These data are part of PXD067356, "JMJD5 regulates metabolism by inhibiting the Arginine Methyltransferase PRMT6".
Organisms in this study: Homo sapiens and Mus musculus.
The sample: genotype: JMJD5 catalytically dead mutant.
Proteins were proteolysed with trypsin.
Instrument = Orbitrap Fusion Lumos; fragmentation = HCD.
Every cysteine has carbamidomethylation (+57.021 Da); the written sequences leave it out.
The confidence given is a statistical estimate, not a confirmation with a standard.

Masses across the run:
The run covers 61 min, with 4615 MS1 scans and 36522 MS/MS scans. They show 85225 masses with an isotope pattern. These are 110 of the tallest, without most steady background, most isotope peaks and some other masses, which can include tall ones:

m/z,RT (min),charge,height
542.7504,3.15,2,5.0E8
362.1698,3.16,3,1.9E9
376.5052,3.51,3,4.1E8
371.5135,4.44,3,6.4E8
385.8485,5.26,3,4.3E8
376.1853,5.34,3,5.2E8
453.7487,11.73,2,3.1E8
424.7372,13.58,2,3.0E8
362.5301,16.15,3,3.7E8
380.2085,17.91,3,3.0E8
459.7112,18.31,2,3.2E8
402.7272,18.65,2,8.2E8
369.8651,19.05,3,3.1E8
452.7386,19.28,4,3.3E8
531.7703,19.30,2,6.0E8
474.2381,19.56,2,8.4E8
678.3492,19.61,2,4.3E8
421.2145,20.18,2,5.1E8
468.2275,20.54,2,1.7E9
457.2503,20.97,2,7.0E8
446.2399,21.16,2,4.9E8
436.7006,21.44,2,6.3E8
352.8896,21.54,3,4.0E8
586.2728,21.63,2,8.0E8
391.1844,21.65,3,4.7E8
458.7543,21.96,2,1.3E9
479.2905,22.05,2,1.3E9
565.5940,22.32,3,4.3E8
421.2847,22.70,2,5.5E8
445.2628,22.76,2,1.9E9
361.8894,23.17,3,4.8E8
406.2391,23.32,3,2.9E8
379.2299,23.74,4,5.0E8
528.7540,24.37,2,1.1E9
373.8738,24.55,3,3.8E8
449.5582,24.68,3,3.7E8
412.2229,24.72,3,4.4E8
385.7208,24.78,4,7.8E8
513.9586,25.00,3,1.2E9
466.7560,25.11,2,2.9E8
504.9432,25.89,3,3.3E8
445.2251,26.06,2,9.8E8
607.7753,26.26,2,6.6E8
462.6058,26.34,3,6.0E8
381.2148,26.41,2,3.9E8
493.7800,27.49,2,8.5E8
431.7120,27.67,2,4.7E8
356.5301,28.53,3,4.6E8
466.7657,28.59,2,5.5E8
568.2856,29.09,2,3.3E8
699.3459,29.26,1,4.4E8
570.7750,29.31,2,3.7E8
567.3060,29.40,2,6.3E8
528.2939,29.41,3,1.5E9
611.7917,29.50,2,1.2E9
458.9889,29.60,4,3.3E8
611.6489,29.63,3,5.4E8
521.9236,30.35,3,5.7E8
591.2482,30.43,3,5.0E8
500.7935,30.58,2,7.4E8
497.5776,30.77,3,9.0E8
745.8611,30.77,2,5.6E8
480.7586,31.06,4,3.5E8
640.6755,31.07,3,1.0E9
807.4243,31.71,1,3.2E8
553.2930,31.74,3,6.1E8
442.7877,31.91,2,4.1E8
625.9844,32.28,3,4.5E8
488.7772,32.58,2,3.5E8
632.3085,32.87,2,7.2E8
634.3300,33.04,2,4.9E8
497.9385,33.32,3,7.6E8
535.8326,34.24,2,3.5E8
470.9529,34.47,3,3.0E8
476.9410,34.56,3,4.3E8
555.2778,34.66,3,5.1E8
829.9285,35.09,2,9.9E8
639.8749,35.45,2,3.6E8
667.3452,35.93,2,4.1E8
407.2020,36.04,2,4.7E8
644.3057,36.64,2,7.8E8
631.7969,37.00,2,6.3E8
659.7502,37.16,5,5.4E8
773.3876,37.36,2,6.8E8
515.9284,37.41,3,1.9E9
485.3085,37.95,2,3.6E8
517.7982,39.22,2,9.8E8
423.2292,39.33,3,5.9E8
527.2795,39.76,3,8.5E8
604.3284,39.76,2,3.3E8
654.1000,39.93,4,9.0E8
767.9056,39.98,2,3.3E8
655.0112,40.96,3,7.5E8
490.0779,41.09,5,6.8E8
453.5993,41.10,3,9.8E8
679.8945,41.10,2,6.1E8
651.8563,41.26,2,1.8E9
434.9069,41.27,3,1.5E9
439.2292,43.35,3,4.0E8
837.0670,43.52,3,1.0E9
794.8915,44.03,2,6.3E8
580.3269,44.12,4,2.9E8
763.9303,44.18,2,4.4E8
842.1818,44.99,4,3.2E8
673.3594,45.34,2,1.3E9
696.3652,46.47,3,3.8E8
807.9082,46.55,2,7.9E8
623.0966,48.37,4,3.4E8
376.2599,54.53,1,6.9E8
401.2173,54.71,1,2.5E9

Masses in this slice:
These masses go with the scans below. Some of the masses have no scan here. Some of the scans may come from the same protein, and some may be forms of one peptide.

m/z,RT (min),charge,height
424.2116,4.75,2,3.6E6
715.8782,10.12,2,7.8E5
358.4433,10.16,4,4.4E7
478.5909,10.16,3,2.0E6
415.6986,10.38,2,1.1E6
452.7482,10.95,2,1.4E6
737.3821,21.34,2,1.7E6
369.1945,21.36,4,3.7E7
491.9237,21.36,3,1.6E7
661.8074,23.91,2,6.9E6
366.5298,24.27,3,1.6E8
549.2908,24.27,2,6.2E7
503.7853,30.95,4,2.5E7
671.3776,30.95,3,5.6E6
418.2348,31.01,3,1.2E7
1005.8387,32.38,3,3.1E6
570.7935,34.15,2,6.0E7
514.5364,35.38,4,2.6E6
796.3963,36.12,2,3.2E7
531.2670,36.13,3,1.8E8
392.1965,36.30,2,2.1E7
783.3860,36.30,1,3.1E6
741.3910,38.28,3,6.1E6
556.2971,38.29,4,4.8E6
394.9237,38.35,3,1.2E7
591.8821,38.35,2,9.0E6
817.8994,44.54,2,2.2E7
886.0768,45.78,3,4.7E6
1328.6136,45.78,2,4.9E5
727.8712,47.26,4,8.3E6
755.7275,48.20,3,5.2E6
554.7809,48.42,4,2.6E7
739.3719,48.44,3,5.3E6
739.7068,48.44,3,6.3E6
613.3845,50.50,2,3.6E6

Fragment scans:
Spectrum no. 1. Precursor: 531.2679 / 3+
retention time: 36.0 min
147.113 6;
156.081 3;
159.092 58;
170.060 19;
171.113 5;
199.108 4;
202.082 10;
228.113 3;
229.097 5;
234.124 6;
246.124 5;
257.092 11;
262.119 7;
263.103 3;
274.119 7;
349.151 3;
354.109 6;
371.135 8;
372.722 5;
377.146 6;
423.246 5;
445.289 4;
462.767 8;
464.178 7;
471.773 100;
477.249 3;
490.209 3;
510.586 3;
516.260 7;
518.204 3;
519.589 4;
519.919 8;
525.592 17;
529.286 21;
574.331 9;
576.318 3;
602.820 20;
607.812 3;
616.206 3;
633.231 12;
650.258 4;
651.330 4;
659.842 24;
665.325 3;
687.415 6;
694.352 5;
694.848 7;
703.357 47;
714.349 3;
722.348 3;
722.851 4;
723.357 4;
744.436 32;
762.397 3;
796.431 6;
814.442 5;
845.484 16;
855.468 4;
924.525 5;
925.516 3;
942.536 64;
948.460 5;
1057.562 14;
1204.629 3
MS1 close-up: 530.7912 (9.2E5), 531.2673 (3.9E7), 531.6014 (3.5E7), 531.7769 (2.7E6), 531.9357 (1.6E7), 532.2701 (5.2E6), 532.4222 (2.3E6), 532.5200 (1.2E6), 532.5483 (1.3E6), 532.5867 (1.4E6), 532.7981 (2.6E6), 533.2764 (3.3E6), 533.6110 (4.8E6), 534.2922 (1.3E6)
Annotated peaks: y1 (147.113); imm(W) (159.092); int. PT (199.108); int. SN (202.082); int. NF-CO (234.124); a2 (246.124); int. NF (262.119); int. FD (263.103); b2 (274.119); int. SNF (349.151); b3-NH3 (371.135); y7(2+) (372.722); int. NFD (377.146); y8(2+) (423.246); y4 (445.289); y9-H2O(2+) (462.767); int. SNFD (464.178); y9(2+) (471.773); b4-NH3 (518.204); precursor-NH3(3+) (525.592); y10(2+) (529.286); y5 (574.331); y11(2+) (602.820); b5-NH3 (633.231); b5 (650.258); y12-NH3(2+) (651.330); y12(2+) (659.842); y6 (687.415); y13-H2O(2+) (694.352); y13-NH3(2+) (694.848); y13(2+) (703.357); y7 (744.436); y8 (845.484); y9-H2O (924.525); y9-NH3 (925.516); y9 (942.536); y10 (1057.562); y11 (1204.629)
Sequence: WSNFDPTGLERAAK, almost certain
Looks chimeric with: LGEWVGLCK [z=2] - b2 (171.113); y4 (477.249); y5 (576.318); y6 (762.397); y8 (948.460)

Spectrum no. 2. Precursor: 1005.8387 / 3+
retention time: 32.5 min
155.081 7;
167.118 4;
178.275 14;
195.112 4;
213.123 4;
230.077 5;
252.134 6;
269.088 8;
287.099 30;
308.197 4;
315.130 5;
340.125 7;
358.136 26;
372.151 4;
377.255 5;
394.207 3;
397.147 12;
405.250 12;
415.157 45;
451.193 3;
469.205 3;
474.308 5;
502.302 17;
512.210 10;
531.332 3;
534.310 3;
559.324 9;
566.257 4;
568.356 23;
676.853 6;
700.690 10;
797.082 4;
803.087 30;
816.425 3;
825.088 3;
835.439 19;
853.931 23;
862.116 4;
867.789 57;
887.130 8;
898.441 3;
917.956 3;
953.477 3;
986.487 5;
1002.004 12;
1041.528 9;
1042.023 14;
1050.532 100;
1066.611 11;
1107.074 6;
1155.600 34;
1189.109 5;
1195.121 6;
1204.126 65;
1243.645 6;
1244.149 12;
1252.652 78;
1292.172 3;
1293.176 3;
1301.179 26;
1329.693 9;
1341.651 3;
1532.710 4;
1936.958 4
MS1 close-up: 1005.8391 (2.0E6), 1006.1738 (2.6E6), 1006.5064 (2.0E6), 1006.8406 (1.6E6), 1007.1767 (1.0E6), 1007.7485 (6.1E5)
Annotated peaks: int. GP (155.081); int. PP-CO (167.118); int. PP (195.112); b2 (230.077); int. GPP (252.134); b3-H2O (269.088); b3 (287.099); int. PPL (308.197); int. EGAG (315.130); b4-H2O (340.125); b4 (358.136); int. PPAQ (394.207); b5-H2O (397.147); int. PPPL (405.250); b5 (415.157); int. PGAEGG (469.205); int. PPPPL (502.302); b6 (512.210); y5 (568.356); y14(2+) (676.853); y18(2+) (853.931); b10-H2O (898.441); y19(2+) (917.956); y20(2+) (953.477); y21(2+) (1002.004); y22-H2O(2+) (1041.528); y22-NH3(2+) (1042.023); y22(2+) (1050.532); y10 (1066.611); y23(2+) (1107.074); y24(2+) (1155.600); y25-H2O(2+) (1195.121); y25(2+) (1204.126); y26-H2O(2+) (1243.645); y26-NH3(2+) (1244.149); y26(2+) (1252.652); y27-H2O(2+) (1292.172); y27(2+) (1301.179); y28(2+) (1329.693)
Sequence: (carb)-GEGAGPPPPLPPAQPGAEGGGDRGLGDRPAPK, highly likely

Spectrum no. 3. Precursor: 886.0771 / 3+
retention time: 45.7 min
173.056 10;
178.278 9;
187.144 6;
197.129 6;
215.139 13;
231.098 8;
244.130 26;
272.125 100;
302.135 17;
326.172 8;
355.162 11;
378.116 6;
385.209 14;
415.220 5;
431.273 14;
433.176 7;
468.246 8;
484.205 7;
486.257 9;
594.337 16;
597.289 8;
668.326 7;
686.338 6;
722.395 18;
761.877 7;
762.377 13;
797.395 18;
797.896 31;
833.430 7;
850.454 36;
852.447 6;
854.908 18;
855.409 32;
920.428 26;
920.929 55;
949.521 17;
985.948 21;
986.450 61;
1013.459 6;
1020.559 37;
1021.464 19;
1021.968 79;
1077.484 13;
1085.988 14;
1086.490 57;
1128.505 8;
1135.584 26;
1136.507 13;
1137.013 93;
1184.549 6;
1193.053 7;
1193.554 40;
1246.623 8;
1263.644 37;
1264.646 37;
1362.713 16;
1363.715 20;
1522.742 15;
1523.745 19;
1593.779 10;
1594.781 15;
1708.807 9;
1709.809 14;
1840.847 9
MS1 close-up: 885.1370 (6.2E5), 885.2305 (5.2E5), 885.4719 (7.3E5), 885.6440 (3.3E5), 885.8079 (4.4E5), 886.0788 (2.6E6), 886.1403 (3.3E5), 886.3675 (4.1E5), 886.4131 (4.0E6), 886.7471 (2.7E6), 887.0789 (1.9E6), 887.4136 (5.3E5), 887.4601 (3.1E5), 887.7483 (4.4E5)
Annotated peaks: b2 (173.056); int. LT-CO (187.144); int. LT-H2O (197.129); int. LT (215.139); int. TE (231.098); a3 (244.130); b3 (272.125); int. TEA (302.135); int. MMD (378.116); b4 (385.209); int. LTEA (415.220); y3 (431.273); int. TEAM (433.176); b5-H2O (468.246); b5 (486.257); y4 (594.337); b6-H2O (597.289); b7-H2O (668.326); b7 (686.338); y5 (722.395); y12(2+) (761.877); y12(2+) M+1 (762.377); y13(2+) (797.395); y13(2+) M+1 (797.896); y6-NH3 (833.430); y6 (850.454); y14(2+) (854.908); y14(2+) M+1 (855.409); y15(2+) (920.428); y15(2+) M+1 (920.929); y7 (949.521); y16(2+) (985.948); y8 (1020.559); y17(2+) (1021.464); y18-NH3(2+) (1077.484); y18(2+) (1085.988); y9 (1135.584); y19(2+) (1136.507); y20-NH3(2+) (1184.549); y20(2+) (1193.053); y10-NH3 (1246.623); y10 (1263.644); y10 M+1 (1264.646); y11 (1362.713); y11 M+1 (1363.715); y12 (1522.742); y12 M+1 (1523.745); y13 (1593.779); y13 M+1 (1594.781); y14 (1708.807); y14 M+1 (1709.809)
Sequence: DGVLTEAMMDACVQDAVQQYRQK, almost certain

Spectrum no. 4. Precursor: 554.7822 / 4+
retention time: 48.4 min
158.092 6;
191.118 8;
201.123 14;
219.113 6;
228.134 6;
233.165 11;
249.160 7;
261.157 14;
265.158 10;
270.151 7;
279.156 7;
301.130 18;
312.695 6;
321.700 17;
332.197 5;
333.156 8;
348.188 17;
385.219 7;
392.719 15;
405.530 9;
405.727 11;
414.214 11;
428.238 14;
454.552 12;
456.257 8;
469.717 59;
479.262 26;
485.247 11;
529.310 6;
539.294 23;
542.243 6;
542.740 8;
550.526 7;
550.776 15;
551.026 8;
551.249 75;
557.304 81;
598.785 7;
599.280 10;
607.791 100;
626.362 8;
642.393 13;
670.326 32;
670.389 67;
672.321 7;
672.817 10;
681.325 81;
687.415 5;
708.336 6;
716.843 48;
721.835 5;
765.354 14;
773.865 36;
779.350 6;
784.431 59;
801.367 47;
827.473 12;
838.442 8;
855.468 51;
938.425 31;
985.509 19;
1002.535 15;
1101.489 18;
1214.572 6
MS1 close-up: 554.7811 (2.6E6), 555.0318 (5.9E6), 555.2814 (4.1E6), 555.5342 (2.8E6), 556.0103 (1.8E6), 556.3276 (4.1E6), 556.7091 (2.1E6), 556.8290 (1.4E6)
Annotated peaks: int. AF-CO (191.118); a2 (201.123); int. AF (219.113); int. LN (228.134); y2 (261.157); b5-H2O(2+) (270.151); b5(2+) (279.156); int. YH (301.130); int. AFL (332.197); int. NAF (333.156); y3 (348.188); b3 (385.219); b7(2+) (392.719); y10(3+) (405.530); int. LYH (414.214); b8(2+) (428.238); y11(3+) (454.552); b4 (456.257); y8(2+) (469.717); y4 (485.247); a5 (529.310); b5-H2O (539.294); y9-H2O(2+) (542.243); y9-NH3(2+) (542.740); precursor-NH3(4+) (550.526); precursor-NH3(4+) M+1 (550.776); precursor-NH3(4+) M+2 (551.026); y9(2+) (551.249); b5 (557.304); y10-H2O(2+) (598.785); y10-NH3(2+) (599.280); y10(2+) (607.791); a6 (642.393); y6 (670.326); b6 (670.389); y11-H2O(2+) (672.321); y11-NH3(2+) (672.817); y11(2+) (681.325); y12-NH3(2+) (708.336); y12(2+) (716.843); y13-NH3(2+) (765.354); y13(2+) (773.865); b7 (784.431); y7 (801.367); a8 (827.473); b8-NH3 (838.442); b8 (855.468); y8 (938.425); b9-NH3 (985.509); b9 (1002.535); y9 (1101.489); y10 (1214.572)
Sequence: DLRATLNAFLYHMGQHSNK, almost certain

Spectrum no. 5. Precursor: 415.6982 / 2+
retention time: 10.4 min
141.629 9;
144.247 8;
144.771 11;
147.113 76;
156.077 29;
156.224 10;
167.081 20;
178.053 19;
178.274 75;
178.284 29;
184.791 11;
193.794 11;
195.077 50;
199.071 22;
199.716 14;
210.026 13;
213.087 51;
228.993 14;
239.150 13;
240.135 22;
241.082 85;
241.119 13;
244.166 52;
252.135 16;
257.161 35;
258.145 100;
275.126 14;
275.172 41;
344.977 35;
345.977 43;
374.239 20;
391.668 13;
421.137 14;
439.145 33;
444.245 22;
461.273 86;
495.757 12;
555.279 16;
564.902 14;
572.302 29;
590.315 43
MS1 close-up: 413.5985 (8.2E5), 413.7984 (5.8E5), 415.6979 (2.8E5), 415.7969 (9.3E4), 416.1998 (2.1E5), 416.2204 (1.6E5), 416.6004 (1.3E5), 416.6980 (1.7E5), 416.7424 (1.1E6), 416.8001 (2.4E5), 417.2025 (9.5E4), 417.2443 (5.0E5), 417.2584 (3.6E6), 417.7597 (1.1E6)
Annotated peaks: y1 (147.113); a2 (213.087); b2 (241.082); y2-H2O (257.161); y2-NH3 (258.145); y2 (275.172); y3 (374.239); b4-H2O (439.145); y4-NH3 (444.245); y4 (461.273); y5-H2O (572.302); y5 (590.315)
Sequence: (pyro)-QEESVQK, almost certain

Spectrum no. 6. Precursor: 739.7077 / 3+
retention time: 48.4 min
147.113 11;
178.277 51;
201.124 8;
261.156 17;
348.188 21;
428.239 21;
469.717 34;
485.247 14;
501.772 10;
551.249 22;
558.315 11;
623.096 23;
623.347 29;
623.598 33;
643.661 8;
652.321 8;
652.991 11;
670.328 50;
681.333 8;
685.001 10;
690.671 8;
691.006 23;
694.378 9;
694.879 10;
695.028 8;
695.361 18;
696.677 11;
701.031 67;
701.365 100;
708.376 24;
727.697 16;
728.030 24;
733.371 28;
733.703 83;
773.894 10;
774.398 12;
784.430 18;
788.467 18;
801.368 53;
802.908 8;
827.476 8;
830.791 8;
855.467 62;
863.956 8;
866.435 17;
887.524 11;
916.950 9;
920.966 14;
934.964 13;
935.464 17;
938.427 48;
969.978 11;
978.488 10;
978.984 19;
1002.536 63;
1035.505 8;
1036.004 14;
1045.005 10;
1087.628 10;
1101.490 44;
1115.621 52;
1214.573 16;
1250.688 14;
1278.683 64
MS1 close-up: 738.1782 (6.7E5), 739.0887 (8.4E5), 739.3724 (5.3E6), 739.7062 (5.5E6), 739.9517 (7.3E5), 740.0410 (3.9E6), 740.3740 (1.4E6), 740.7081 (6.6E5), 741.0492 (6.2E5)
Annotated peaks: y1 (147.113); a2 (201.124); y2 (261.156); y3 (348.188); b8(2+) (428.239); y8(2+) (469.717); y4 (485.247); b9(2+) (501.772); y9(2+) (551.249); b10(2+) (558.315); y6-H2O (652.321); y6 (670.328); y18(3+) (701.031); y18(3+) M+1 (701.365); b12(2+) (708.376); precursor-H2O(3+) (733.371); precursor-NH3(3+) (733.703); b13(2+) (773.894); b13(2+) M+1 (774.398); b7 (784.430); y7 (801.368); a8 (827.476); b8 (855.467); b15(2+) (866.435); b16(2+) (934.964); b16(2+) M+1 (935.464); y8 (938.427); b17(2+) (978.488); b17(2+) M+1 (978.984); b9 (1002.536); b18(2+) (1035.505); b18(2+) M+1 (1036.004); a10 (1087.628); y9 (1101.490); b10 (1115.621); y10 (1214.573); a11 (1250.688); b11 (1278.683)
Sequence: DLRATLNAFLYHMGQHSNK with an M+1 precursor, almost certain

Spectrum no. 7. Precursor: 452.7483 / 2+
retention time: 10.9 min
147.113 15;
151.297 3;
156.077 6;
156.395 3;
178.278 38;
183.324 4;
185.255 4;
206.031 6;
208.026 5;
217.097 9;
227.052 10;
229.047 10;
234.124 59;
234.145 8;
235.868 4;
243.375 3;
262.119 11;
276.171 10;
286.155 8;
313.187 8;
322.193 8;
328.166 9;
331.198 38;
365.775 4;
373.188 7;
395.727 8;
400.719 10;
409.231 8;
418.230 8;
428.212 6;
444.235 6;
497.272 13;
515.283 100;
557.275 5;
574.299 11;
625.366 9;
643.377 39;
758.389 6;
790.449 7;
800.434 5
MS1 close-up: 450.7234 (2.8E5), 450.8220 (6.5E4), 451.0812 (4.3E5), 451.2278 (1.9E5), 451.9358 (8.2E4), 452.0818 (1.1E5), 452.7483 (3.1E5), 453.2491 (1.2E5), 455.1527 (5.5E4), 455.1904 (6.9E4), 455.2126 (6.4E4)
Annotated peaks: y1 (147.113); a2 (234.124); y2 (234.145); b2 (262.119); int. FK (276.171); y3-H2O (313.187); y6(2+) (322.193); y3 (331.198); b3-NH3 (373.188); y7(2+) (395.727); y4 (418.230); precursor-NH3(2+) (444.235); y5-H2O (497.272); y5 (515.283); b5-NH3 (557.275); b5 (574.299); y6-H2O (625.366); y6 (643.377); b7 (758.389); y7 (790.449)
Sequence: NFKPSPSK, almost certain

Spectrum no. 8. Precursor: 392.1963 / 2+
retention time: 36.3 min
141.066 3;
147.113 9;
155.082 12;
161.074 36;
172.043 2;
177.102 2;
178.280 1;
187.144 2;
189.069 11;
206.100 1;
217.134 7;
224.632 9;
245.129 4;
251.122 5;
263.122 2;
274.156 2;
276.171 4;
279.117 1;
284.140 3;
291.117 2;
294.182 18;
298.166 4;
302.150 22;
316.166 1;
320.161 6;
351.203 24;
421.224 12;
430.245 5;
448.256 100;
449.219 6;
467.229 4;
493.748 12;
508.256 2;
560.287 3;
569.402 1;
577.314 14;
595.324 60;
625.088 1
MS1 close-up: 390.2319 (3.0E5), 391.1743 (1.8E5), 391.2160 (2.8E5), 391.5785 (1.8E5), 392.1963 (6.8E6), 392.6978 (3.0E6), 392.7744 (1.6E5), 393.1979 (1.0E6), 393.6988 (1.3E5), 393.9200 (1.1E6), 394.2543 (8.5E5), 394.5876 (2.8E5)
Annotated peaks: y1 (147.113); int. PG (155.082); a2 (161.074); b2 (189.069); int. FP-CO (217.134); y4(2+) (224.632); int. FP (245.129); int. MF-CO (251.122); y2-H2O (276.171); int. MF (279.117); y2 (294.182); y5(2+) (298.166); int. FPG (302.150); y3 (351.203); y4-H2O (430.245); y4 (448.256); int. FPGF (449.219); y5 (595.324)
Sequence: GMFPGFK, almost certain

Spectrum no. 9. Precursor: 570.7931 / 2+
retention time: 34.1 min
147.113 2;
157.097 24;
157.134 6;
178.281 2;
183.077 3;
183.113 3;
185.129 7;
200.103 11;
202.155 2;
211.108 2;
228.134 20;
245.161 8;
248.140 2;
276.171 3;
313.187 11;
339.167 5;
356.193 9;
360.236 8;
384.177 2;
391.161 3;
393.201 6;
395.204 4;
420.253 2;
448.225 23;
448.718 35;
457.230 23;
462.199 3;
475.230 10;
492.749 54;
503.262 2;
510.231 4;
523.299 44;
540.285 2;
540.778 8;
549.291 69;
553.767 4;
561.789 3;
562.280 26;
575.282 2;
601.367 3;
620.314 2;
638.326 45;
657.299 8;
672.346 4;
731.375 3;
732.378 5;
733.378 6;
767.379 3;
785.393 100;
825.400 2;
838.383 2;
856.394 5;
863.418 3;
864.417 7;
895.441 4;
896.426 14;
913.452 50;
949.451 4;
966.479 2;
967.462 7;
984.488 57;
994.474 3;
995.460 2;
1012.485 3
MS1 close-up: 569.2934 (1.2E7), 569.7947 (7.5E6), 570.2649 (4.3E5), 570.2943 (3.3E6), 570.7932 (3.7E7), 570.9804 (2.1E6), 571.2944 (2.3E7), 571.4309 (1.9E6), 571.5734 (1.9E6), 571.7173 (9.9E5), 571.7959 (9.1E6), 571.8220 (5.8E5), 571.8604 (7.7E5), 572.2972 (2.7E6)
Annotated peaks: y1 (147.113); b1 (157.097); int. AQ (200.103); b2 (228.134); b3-NH3 (339.167); b3 (356.193); y3 (360.236); int. QFD (391.161); y6(2+) (393.201); y7-H2O(2+) (448.225); y7-NH3(2+) (448.718); y7(2+) (457.230); int. AQFD (462.199); y8(2+) (492.749); b4 (503.262); y4 (523.299); precursor-H2O(2+) (561.789); precursor-NH3(2+) (562.280); y5-H2O (620.314); y5 (638.326); y6-H2O (767.379); y6 (785.393); y7-H2O (895.441); y7-NH3 (896.426); y7 (913.452); y8-H2O (966.479); y8-NH3 (967.462); y8 (984.488); b8 (994.474)
Sequence: (carb)-LAQFDYGRK, more likely than not

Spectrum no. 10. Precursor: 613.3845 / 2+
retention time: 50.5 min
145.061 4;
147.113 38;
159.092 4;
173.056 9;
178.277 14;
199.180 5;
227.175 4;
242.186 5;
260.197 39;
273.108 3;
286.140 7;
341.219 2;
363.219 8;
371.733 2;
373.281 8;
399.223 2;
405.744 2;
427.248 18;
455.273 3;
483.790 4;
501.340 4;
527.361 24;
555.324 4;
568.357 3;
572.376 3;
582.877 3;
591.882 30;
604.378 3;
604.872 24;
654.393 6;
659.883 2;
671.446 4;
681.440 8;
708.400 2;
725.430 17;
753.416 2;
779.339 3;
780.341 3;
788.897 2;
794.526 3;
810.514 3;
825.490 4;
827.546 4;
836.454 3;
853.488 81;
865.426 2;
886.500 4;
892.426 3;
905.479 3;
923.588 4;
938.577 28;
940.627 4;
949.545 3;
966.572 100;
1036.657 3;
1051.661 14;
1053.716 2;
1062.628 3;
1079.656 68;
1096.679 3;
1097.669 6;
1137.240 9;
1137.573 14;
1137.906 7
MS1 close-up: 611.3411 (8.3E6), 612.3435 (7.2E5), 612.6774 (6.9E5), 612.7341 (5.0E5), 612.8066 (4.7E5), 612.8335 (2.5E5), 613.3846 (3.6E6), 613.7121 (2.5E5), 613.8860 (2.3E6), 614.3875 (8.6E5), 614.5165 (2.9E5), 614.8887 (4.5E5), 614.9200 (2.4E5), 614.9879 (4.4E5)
Annotated peaks: a1 (145.061); y1 (147.113); b1 (173.056); int. LL-CO (199.180); int. LL (227.175); y2-H2O (242.186); y2 (260.197); b2 (286.140); b6(2+) (363.219); y3 (373.281); b3 (399.223); b7(2+) (427.248); int. RVAQ (455.273); b8(2+) (483.790); y4 (501.340); y9(2+) (527.361); b4 (555.324); y5 (572.376); precursor-H2O(2+) (604.378); precursor-NH3(2+) (604.872); b5 (654.393); y6 (671.446); b6-NH3 (708.400); b6 (725.430); y7-NH3 (810.514); a7 (825.490); y7 (827.546); b7-NH3 (836.454); b7 (853.488); a8 (938.577); y8 (940.627); b8-NH3 (949.545); b8 (966.572); a9 (1051.661); y9 (1053.716); b9-NH3 (1062.628); b9 (1079.656)
Sequence: (carb)-ELLRVAQILK, highly likely

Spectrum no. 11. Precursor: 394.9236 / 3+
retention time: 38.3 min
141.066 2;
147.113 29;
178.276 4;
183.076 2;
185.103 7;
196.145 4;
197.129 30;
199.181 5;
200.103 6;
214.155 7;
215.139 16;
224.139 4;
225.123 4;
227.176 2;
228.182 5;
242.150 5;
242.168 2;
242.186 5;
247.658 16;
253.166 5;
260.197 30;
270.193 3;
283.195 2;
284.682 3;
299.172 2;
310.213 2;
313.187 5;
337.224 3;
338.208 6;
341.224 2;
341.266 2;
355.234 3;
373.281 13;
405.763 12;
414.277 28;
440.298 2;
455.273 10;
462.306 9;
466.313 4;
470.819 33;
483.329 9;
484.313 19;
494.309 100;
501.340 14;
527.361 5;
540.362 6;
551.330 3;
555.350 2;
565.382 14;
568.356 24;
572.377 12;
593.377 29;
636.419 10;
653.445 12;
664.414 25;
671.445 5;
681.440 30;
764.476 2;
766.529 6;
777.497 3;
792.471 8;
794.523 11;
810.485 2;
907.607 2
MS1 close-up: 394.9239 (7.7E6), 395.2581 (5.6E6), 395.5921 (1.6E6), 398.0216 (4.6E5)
Relative to scan 10, this peptide measures about 43.01 Da lighter. The peaks in common include scan 10's y1, y2, y3, y4, y5, y6 and y9(2+). Shifted by that mass: scan 10's b7 to 810.485.
Annotated peaks: y1 (147.113); int. LL-CO (199.181); int. AQ (200.103); int. QI-CO (214.155); a2 (215.139); b2-H2O (225.123); int. LL (227.176); int. QI (242.150); y2-H2O (242.186); b4-H2O(2+) (247.658); y2 (260.197); int. LR (270.193); int. VAQ (299.172); int. AQI (313.187); b3-H2O (338.208); int. QIL (355.234); y3 (373.281); y7-NH3(2+) (405.763); y7(2+) (414.277); int. LRVA (440.298); int. RVAQ (455.273); y8-NH3(2+) (462.306); y8(2+) (470.819); y4-H2O (483.329); y4-NH3 (484.313); b4-H2O (494.309); y4 (501.340); y9(2+) (527.361); y5-NH3 (555.350); y5 (572.377); b5-H2O (593.377); b6-H2O (664.414); y6 (671.445); b7-H2O (792.471); b7 (810.485)
Sequence: ELLRVAQILK, almost certain

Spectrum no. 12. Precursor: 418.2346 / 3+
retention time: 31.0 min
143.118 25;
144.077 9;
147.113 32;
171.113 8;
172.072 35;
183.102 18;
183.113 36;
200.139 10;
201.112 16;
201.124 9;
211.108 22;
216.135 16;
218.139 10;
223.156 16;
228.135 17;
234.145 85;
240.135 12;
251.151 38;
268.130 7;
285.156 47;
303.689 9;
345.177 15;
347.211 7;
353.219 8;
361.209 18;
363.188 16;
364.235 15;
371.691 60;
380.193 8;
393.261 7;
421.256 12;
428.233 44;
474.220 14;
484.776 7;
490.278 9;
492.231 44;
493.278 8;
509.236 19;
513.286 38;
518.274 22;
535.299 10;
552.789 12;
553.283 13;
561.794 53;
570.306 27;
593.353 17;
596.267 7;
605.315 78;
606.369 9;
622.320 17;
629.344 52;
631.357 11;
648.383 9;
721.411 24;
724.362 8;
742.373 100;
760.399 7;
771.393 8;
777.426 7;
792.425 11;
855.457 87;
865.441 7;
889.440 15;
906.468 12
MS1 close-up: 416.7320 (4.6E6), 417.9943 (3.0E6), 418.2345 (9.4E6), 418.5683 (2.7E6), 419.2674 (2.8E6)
Annotated peaks: int. GI-CO (143.118); int. NG-CO (144.077); y1 (147.113); int. GI (171.113); int. NG (172.072); a2 (200.139); b2-NH3 (211.108); y2-H2O (216.135); int. LH-CO (223.156); b2 (228.135); y2 (234.145); int. LH (251.151); b3-NH3 (268.130); b3 (285.156); y3-H2O (345.177); y3 (363.188); int. ILH (364.235); y6(2+) (371.691); int. HIE (380.193); int. GILH (421.256); y7(2+) (428.233); y4-H2O (474.220); y8(2+) (484.776); y4 (492.231); int. LHIE (493.278); int. HIEE (509.236); y9(2+) (513.286); y10-NH3(2+) (561.794); y10(2+) (570.306); y5 (605.315); b6-NH3 (631.357); b6 (648.383); y6-H2O (724.362); y6 (742.373); y7 (855.457)
Sequence: LNGILHIEESK, almost certain

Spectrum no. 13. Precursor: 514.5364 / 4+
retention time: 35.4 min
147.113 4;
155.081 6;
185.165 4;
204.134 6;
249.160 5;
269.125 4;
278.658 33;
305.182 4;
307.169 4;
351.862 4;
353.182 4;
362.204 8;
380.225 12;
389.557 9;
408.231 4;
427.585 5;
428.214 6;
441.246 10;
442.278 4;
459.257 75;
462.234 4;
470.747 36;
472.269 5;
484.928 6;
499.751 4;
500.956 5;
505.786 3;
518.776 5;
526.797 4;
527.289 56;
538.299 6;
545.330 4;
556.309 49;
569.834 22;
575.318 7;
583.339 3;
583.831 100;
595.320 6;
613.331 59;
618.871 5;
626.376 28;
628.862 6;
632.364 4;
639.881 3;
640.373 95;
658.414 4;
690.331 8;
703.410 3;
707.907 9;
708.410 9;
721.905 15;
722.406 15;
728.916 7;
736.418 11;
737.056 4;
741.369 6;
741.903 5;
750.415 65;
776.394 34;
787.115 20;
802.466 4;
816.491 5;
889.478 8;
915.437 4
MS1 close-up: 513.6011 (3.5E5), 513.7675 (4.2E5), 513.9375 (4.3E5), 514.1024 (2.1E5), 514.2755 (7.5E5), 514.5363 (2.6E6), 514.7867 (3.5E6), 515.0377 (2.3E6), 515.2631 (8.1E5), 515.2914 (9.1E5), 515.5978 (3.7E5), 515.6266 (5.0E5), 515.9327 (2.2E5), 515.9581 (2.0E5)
Annotated peaks: y1 (147.113); int. GP (155.081); y2 (204.134); y6(2+) (278.658); y3 (305.182); y7(2+) (307.169); b8(3+) (351.862); int. PPGT (353.182); y4 (362.204); b9(3+) (389.557); y5-H2O (441.246); y5 (459.257); b7-NH3(2+) (462.234); b7(2+) (470.747); b8-NH3(2+) (518.776); b8(2+) (527.289); y6-H2O (538.299); y6 (556.309); b9-NH3(2+) (575.318); b9(2+) (583.831); y7-H2O (595.320); y7 (613.331); b10(2+) (640.373); b11(2+) (721.905); b11(2+) M+1 (722.406); b12-NH3(2+) (741.903); b12(2+) (750.415); y8 (776.394); y9 (889.478)
Sequence: (carb)-NRGLYRHILLYGPPGTGK, about even

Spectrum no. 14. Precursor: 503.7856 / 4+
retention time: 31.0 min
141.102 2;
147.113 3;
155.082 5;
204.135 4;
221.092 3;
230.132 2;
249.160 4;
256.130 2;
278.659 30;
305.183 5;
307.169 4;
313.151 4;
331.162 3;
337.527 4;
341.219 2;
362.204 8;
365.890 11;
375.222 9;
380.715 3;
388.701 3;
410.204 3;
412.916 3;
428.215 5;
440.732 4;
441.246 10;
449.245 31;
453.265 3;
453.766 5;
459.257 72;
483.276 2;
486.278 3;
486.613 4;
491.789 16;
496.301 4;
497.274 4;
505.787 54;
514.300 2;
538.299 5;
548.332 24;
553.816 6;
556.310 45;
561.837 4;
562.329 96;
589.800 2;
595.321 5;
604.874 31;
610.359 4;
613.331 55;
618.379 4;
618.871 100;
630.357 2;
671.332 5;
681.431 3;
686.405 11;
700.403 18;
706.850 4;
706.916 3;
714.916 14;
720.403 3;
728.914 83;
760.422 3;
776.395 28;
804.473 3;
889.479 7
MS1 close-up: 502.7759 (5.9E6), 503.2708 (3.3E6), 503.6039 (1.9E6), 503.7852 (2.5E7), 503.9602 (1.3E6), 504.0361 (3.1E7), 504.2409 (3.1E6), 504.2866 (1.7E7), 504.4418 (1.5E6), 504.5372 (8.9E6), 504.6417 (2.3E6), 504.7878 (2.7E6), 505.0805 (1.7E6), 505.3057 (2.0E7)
Annotated peaks: y1 (147.113); int. GP (155.082); y2 (204.135); int. YG (221.092); y5(2+) (230.132); int. PGT (256.130); y6(2+) (278.659); y3 (305.183); y7(2+) (307.169); int. PGTG (313.151); b8(3+) (337.527); y4 (362.204); b9(3+) (375.222); b6(2+) (380.715); y8(2+) (388.701); int. PPGTG (410.204); b10(3+) (412.916); b7-NH3(2+) (440.732); y5-H2O (441.246); b7(2+) (449.245); y5 (459.257); b12(3+) (486.278); b12(3+) M+1 (486.613); b8-NH3(2+) (497.274); b8(2+) (505.787); y6-H2O (538.299); b9-NH3(2+) (553.816); y6 (556.310); b9(2+) (562.329); y7-H2O (595.321); b10-NH3(2+) (610.359); y7 (613.331); b10(2+) (618.871); b11(2+) (700.403); b12-NH3(2+) (720.403); b12(2+) (728.914); b6 (760.422); y8 (776.395); y9 (889.479)
Sequence: NRGLYRHILLYGPPGTGK, almost certain

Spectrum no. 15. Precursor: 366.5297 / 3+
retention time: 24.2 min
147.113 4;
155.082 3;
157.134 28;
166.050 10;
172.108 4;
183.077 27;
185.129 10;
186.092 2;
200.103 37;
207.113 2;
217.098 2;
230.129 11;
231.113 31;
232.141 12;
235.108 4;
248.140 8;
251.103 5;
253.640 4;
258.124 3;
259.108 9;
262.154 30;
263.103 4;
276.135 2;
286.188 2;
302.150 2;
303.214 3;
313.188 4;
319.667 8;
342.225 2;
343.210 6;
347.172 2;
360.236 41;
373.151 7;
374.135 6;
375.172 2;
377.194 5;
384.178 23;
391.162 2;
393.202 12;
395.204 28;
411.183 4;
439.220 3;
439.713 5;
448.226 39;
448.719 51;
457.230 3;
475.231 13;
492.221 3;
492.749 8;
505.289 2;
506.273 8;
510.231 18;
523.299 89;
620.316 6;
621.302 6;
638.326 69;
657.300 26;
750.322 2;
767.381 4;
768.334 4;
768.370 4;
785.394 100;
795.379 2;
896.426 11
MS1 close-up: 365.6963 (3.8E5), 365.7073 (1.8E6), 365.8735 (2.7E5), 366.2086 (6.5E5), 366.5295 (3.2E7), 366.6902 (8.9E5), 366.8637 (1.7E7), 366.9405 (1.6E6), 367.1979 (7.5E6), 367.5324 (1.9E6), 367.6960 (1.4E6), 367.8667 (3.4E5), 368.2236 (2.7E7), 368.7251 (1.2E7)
Annotated peaks: y1 (147.113); a2 (157.134); y3-NH3(2+) (172.108); b2 (185.129); int. AQ (200.103); int. FD-CO (235.108); int. QF-CO (248.140); y4-NH3(2+) (253.640); y4(2+) (262.154); int. FD (263.103); int. QF (276.135); y2-NH3 (286.188); y2 (303.214); b3 (313.188); y5(2+) (319.667); y3-H2O (342.225); y3-NH3 (343.210); int. AQF (347.172); y3 (360.236); int. YGR (377.194); int. QFD (391.162); y6(2+) (393.202); y7-H2O(2+) (448.226); y7-NH3(2+) (448.719); y7(2+) (457.230); int. DYGR (492.221); y8(2+) (492.749); y4-H2O (505.289); y4-NH3 (506.273); y4 (523.299); y5-H2O (620.316); y5-NH3 (621.302); y5 (638.326); y6-H2O (767.381); y6-NH3 (768.370); y6 (785.394); y7-NH3 (896.426)
Sequence: LAQFDYGRK, almost certain

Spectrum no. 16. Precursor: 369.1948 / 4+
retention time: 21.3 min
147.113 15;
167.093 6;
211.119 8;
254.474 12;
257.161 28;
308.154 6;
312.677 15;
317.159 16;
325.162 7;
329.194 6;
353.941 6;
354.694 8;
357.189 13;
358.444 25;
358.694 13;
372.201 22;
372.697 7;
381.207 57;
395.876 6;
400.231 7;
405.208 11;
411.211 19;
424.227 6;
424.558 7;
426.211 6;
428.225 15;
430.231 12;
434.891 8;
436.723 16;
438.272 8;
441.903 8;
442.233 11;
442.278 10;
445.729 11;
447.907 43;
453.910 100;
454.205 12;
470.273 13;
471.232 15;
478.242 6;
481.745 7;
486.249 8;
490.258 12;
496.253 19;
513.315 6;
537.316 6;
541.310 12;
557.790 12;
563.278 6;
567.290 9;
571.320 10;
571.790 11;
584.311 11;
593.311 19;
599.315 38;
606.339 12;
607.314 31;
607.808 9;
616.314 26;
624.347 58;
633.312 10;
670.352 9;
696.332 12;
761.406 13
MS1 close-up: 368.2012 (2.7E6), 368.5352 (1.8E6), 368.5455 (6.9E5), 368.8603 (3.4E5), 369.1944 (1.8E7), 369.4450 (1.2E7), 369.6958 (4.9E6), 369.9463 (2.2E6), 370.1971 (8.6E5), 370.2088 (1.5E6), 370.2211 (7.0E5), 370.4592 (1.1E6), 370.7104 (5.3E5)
Annotated peaks: y1 (147.113); y6(3+) (254.474); y5(2+) (312.677); b3-NH3 (325.162); int. ARE (357.189); y6-H2O(2+) (372.201); y6-NH3(2+) (372.697); y10(3+) (430.231); y7-H2O(2+) (436.723); y7(2+) (445.729); y11(3+) (453.910); b4-NH3 (454.205); int. AREL (470.273); b4 (471.232); int. SRYA (478.242); y4 (537.316); y9-H2O(2+) (557.790); b5-NH3 (567.290); b5 (584.311); y5-H2O (606.339); y5 (624.347); b6-NH3 (696.332); y6 (761.406)
Sequence: (carb)-AARELEHSRYAK, highly likely

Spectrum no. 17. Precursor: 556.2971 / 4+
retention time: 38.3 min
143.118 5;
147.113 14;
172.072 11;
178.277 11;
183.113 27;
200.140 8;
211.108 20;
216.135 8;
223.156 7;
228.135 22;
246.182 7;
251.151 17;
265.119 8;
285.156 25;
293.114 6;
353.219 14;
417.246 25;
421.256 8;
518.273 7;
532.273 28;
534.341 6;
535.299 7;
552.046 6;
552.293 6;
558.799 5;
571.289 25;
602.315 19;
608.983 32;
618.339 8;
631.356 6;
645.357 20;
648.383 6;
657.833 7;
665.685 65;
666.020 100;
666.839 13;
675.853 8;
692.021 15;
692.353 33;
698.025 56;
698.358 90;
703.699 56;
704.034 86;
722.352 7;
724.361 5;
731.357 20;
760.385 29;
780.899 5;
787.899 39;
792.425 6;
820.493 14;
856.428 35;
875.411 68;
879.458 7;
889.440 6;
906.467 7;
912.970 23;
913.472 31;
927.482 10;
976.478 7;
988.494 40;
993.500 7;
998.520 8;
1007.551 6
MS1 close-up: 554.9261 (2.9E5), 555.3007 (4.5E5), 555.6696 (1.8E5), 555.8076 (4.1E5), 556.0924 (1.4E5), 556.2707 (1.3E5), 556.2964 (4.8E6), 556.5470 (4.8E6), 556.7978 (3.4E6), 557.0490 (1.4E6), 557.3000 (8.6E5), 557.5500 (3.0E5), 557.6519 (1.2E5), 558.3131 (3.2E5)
Relative to scan 12, this peptide measures about 969.48 Da heavier. The peaks in common include that scan's b2, b3, b6 and y1. Moved by the same mass, divided by the ion's charge: that scan's y6(2+) to 856.428 (y15(2+) here), y7(2+) to 912.970 (y16(2+) here).
Annotated peaks: y1 (147.113); int. NG (172.072); a2 (200.140); b2-NH3 (211.108); int. SK (216.135); int. LH-CO (223.156); b2 (228.135); y2 (246.182); int. LH (251.151); b3 (285.156); y4 (417.246); int. GILH (421.256); y5 (532.273); precursor-NH3(4+) (552.046); precursor-NH3(4+) M+1 (552.293); y10(2+) (558.799); y15(3+) (571.289); y11(2+) (602.315); y16(3+) (608.983); b6-NH3 (631.356); y6 (645.357); b6 (648.383); y12-H2O(2+) (657.833); y18(3+) (665.685); y18(3+) M+1 (666.020); y12(2+) (666.839); y19(3+) (703.699); y19(3+) M+1 (704.034); y13-H2O(2+) (722.352); y13(2+) (731.357); y7 (760.385); b14-NH3(2+) (780.899); y14(2+) (787.899); y15(2+) (856.428); y8 (875.411); y16(2+) (912.970); y16(2+) M+1 (913.472); y9 (988.494)
Sequence: LNGILHIEESKIDDIDGNVK, almost certain

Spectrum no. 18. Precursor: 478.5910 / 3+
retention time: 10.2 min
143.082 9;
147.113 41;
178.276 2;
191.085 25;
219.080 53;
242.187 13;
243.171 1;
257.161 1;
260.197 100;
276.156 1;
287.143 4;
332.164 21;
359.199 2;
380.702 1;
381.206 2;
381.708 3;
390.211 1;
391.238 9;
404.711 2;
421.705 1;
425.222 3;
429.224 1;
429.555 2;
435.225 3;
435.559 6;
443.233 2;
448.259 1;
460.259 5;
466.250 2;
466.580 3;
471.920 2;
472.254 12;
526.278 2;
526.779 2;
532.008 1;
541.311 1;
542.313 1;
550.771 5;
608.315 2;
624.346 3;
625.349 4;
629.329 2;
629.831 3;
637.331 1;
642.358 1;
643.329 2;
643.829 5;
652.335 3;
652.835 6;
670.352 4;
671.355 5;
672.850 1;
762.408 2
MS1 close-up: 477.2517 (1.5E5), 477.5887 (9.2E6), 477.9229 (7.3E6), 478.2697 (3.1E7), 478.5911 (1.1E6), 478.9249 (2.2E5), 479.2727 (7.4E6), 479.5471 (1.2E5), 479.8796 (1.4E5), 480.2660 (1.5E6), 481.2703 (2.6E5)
Annotated peaks: b2 (143.082); y1 (147.113); b5 (541.311); b5 M+1 (542.313); y5 (624.346); y5 M+1 (625.349); a6 (642.358); b6-H2O (652.335); b6 (670.352); y11-H2O(2+) (671.355)
Sequence: AARELEHSRYAK with an M+3 precursor, almost certain

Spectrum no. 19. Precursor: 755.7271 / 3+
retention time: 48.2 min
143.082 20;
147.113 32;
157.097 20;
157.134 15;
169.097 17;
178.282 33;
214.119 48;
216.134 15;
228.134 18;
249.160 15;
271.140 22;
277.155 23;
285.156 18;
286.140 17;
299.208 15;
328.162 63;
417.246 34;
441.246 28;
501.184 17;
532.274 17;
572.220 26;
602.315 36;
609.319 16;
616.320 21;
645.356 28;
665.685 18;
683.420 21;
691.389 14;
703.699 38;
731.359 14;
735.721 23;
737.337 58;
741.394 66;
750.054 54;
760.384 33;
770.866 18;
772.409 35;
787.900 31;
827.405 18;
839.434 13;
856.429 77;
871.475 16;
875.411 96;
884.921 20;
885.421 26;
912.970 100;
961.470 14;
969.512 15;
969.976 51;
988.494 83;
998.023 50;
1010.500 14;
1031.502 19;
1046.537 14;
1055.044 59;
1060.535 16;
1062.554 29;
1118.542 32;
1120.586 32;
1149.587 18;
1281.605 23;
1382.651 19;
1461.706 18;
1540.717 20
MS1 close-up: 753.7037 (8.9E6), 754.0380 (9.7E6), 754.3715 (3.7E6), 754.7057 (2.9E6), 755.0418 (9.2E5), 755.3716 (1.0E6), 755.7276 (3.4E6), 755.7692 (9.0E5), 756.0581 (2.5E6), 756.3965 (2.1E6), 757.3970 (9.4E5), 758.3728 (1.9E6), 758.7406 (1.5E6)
Relative to scan 17, the neutral mass is about 43.00 Da heavier. Recurring here: that scan's y9, y11(2+), y13(2+), y14(2+), y15(2+), y16(2+), y18(3+) and y19(3+). Shifted by that mass: that scan's b2 to 271.140, b3 to 328.162, b6 to 691.389.
Annotated peaks: y1 (147.113); b1 (157.097); int. NV (214.119); int. SK (216.134); b2 (271.140); int. NGI (285.156); int. IDG (286.140); b3 (328.162); y4 (417.246); b4 (441.246); y5 (532.274); y11(2+) (602.315); y6 (645.356); y18(3+) (665.685); b6 (691.389); y19(3+) (703.699); y13(2+) (731.359); precursor-NH3(3+) (750.054); y7 (760.384); y14(2+) (787.900); y15(2+) (856.429); y8 (875.411); y16(2+) (912.970); y17(2+) (969.512); y9 (988.494); y18(2+) (998.023); b18(2+) (1010.500); y19-NH3(2+) (1046.537); y19(2+) (1055.044); b9 (1062.554); b10 (1149.587); y13 (1461.706)
Sequence: (carb)-LNGILHIEESKIDDIDGNVK, more likely than not

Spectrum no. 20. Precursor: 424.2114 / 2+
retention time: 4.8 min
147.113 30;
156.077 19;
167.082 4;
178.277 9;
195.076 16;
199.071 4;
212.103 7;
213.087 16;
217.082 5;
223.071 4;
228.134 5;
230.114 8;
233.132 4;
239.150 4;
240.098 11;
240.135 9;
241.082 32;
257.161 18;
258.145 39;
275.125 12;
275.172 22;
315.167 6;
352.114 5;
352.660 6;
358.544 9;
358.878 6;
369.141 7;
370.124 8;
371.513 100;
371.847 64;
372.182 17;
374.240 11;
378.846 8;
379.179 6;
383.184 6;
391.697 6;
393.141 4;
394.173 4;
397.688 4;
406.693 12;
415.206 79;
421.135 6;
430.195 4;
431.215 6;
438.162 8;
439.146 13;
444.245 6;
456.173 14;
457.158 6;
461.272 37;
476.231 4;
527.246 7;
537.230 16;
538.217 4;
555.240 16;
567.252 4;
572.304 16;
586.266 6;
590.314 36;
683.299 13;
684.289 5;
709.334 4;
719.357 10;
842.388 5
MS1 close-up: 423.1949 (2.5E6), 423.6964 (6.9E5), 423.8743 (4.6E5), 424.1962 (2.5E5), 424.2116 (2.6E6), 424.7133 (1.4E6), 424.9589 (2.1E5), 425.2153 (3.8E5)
Against scan 5, this peptide measures about 17.03 Da heavier. Recurring here: that scan's y1, y2, y3, y4 and y5.
Annotated peaks: y1 (147.113); int. ES-H2O (199.071); int. ES (217.082); int. VQ (228.134); a2 (230.114); b2-H2O (240.098); b2-NH3 (241.082); y2-H2O (257.161); y2-NH3 (258.145); y2 (275.172); int. SVQ (315.167); b3-H2O (369.141); b3-NH3 (370.124); y3 (374.240); precursor-H2O(2+) (415.206); y4-NH3 (444.245); b4-H2O (456.173); b4-NH3 (457.158); y4 (461.272); b5-H2O (555.240); y5-H2O (572.304); y5 (590.314); b6-H2O (683.299); b6-NH3 (684.289); y6 (719.357)
Sequence: QEESVQK, almost certain

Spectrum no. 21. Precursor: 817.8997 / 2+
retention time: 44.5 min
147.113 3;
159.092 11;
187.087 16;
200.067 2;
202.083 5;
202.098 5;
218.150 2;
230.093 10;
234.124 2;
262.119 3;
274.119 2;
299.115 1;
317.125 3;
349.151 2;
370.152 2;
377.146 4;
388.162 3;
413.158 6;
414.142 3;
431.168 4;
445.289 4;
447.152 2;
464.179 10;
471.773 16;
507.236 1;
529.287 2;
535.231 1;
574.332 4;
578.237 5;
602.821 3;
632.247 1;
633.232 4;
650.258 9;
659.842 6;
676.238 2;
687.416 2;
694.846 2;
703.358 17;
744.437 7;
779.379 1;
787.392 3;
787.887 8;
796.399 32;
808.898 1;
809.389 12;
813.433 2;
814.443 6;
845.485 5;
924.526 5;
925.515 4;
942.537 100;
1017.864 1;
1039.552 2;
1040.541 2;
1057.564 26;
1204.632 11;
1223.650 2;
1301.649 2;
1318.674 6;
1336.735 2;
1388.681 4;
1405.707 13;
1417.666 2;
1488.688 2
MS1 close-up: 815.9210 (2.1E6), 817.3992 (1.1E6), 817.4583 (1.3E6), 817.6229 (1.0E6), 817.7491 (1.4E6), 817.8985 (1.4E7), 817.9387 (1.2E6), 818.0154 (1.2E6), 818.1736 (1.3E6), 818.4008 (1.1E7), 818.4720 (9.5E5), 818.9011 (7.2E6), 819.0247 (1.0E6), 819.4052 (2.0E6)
Against scan 1, the neutral mass is about 43.00 Da heavier. The peaks in common include that scan's y9, y9(2+), y10, y10(2+), y11, y11(2+), y12(2+) and y13(2+). Moved by the same mass: scan 1's b2 to 317.125.
Annotated peaks: y1 (147.113); imm(W) (159.092); int. SN (202.083); a1 (202.098); y2 (218.150); b1 (230.093); int. NF-CO (234.124); int. NF (262.119); b2-H2O (299.115); b2 (317.125); int. SNF (349.151); int. NFD (377.146); b3-H2O (413.158); b3-NH3 (414.142); b3 (431.168); y4 (445.289); int. SNFD (464.179); y9(2+) (471.773); y10(2+) (529.287); y5 (574.332); b4 (578.237); y11(2+) (602.821); y12(2+) (659.842); b5-NH3 (676.238); y6 (687.416); y13-NH3(2+) (694.846); y13(2+) (703.358); y7 (744.437); precursor-H2O(2+) (808.898); precursor-NH3(2+) (809.389); y8 (845.485); y9-H2O (924.526); y9-NH3 (925.515); y9 (942.537); y10-H2O (1039.552); y10-NH3 (1040.541); y10 (1057.564); y11 (1204.632); y12-NH3 (1301.649); y12 (1318.674); y13-NH3 (1388.681); y13 (1405.707); b13 (1488.688)
Sequence: (carb)-WSNFDPTGLERAAK, about even

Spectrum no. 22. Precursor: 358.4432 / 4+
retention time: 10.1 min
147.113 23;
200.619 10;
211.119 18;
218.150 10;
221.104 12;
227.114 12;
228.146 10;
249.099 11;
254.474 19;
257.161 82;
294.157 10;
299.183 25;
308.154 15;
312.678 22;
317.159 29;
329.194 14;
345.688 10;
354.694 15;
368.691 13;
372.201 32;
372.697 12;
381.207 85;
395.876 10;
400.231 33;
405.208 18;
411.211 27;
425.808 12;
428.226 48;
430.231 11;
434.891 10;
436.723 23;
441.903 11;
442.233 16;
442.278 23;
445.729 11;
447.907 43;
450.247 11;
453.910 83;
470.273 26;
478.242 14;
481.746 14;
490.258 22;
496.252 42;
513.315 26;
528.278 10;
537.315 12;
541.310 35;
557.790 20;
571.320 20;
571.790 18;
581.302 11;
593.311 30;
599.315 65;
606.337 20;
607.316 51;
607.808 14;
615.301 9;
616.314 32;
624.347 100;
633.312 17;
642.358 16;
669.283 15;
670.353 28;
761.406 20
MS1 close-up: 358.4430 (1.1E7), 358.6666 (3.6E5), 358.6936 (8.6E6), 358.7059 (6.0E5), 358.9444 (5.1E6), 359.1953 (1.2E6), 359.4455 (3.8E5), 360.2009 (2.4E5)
Against scan 16, this peptide measures about 43.01 Da lighter. Recurring here: that scan's y4, y5, y5(2+), y6, y6(3+), y7(2+), y10(3+) and y11(3+). Shifted by that mass: scan 16's b4 to 428.226, b5 to 541.310.
Annotated peaks: y1 (147.113); y2 (218.150); int. AR (228.146); y6(3+) (254.474); b3 (299.183); y5(2+) (312.678); y6-H2O(2+) (372.201); y6-NH3(2+) (372.697); a4 (400.231); b10(3+) (405.208); b4 (428.226); y10(3+) (430.231); y7-H2O(2+) (436.723); y7(2+) (445.729); y11(3+) (453.910); int. AREL (470.273); int. SRYA (478.242); a5 (513.315); int. RELE (528.278); y4 (537.315); b5 (541.310); y9-H2O(2+) (557.790); y5-H2O (606.337); y5 (624.347); a6 (642.358); b6 (670.353); y6 (761.406)
Sequence: AARELEHSRYAK, almost certain

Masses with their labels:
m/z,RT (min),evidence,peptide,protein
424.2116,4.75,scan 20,QEESVQK,ATAD3B (or a close relative)
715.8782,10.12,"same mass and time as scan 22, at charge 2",AARELEHSRYAK,ATAD3B (or a close relative)
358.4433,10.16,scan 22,AARELEHSRYAK,ATAD3B (or a close relative)
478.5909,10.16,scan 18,AARELEHSRYAK with an M+3 precursor,ATAD3B (or a close relative)
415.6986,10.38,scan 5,(pyro)-QEESVQK,ATAD3B (or a close relative)
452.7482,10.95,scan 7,NFKPSPSK,BRIP1
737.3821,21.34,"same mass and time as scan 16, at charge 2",(carb)-AARELEHSRYAK,ATAD3B (or a close relative)
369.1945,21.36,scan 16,(carb)-AARELEHSRYAK,ATAD3B (or a close relative)
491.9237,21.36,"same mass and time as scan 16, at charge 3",(carb)-AARELEHSRYAK,ATAD3B (or a close relative)
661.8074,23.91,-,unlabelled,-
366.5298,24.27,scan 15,LAQFDYGRK,ATAD3B (or a close relative)
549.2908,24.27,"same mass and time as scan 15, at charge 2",LAQFDYGRK,ATAD3B (or a close relative)
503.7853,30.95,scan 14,NRGLYRHILLYGPPGTGK,ATAD3B (or a close relative)
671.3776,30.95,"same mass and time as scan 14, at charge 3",NRGLYRHILLYGPPGTGK,ATAD3B (or a close relative)
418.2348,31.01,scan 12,LNGILHIEESK,BRIP1
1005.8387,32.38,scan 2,(carb)-GEGAGPPPPLPPAQPGAEGGGDRGLGDRPAPK,ATAD3B (or a close relative)
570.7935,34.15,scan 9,(carb)-LAQFDYGRK (uncertain),"ATAD3B (or a close relative), if the peptide is right"
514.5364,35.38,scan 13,(carb)-NRGLYRHILLYGPPGTGK (uncertain),"ATAD3B (or a close relative), if the peptide is right"
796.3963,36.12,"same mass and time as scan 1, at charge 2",WSNFDPTGLERAAK,ATAD3B (or a close relative)
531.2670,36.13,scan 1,WSNFDPTGLERAAK,ATAD3B (or a close relative)
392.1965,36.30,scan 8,GMFPGFK,BRIP1
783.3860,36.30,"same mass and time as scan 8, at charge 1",GMFPGFK,BRIP1
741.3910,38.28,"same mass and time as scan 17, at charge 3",LNGILHIEESKIDDIDGNVK,BRIP1
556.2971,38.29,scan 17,LNGILHIEESKIDDIDGNVK,BRIP1
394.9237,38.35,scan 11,ELLRVAQILK,ATP5PO
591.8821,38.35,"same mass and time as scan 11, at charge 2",ELLRVAQILK,ATP5PO
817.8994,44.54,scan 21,(carb)-WSNFDPTGLERAAK (uncertain),"ATAD3B (or a close relative), if the peptide is right"
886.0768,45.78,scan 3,DGVLTEAMMDACVQDAVQQYRQK,ATAD3B
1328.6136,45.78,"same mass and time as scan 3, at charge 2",DGVLTEAMMDACVQDAVQQYRQK,ATAD3B
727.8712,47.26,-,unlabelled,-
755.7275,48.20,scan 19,(carb)-LNGILHIEESKIDDIDGNVK (uncertain),"BRIP1, if the peptide is right"
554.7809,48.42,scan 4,DLRATLNAFLYHMGQHSNK,ATAD3B
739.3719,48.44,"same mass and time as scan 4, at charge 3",DLRATLNAFLYHMGQHSNK,ATAD3B
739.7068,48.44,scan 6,DLRATLNAFLYHMGQHSNK with an M+1 precursor,ATAD3B
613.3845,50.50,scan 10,(carb)-ELLRVAQILK,ATP5PO

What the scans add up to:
- Scans 1, 2, 3, 4, 5, 6, 14, 15, 16, 18, 20 and 22: 8 peptides of ATPase family AAA domain-containing protein 3B (ATAD3B, Q5T9A4). These scans cover residues 13-44, 47-72, 159-165, 341-358, 428-446, 506-514 and 546-568 of its 648 residues. 6 of the peptides could also come from a close relative. Scans 9, 13 and 21 may belong here too.
- Scans 7, 8, 12 and 17: 4 peptides of Fanconi anemia group J protein (BRIP1, Q9BX63). These scans cover residues 1195-1214, 1233-1240 and 1243-1249 of its 1249 residues. Scan 19 may belong here too.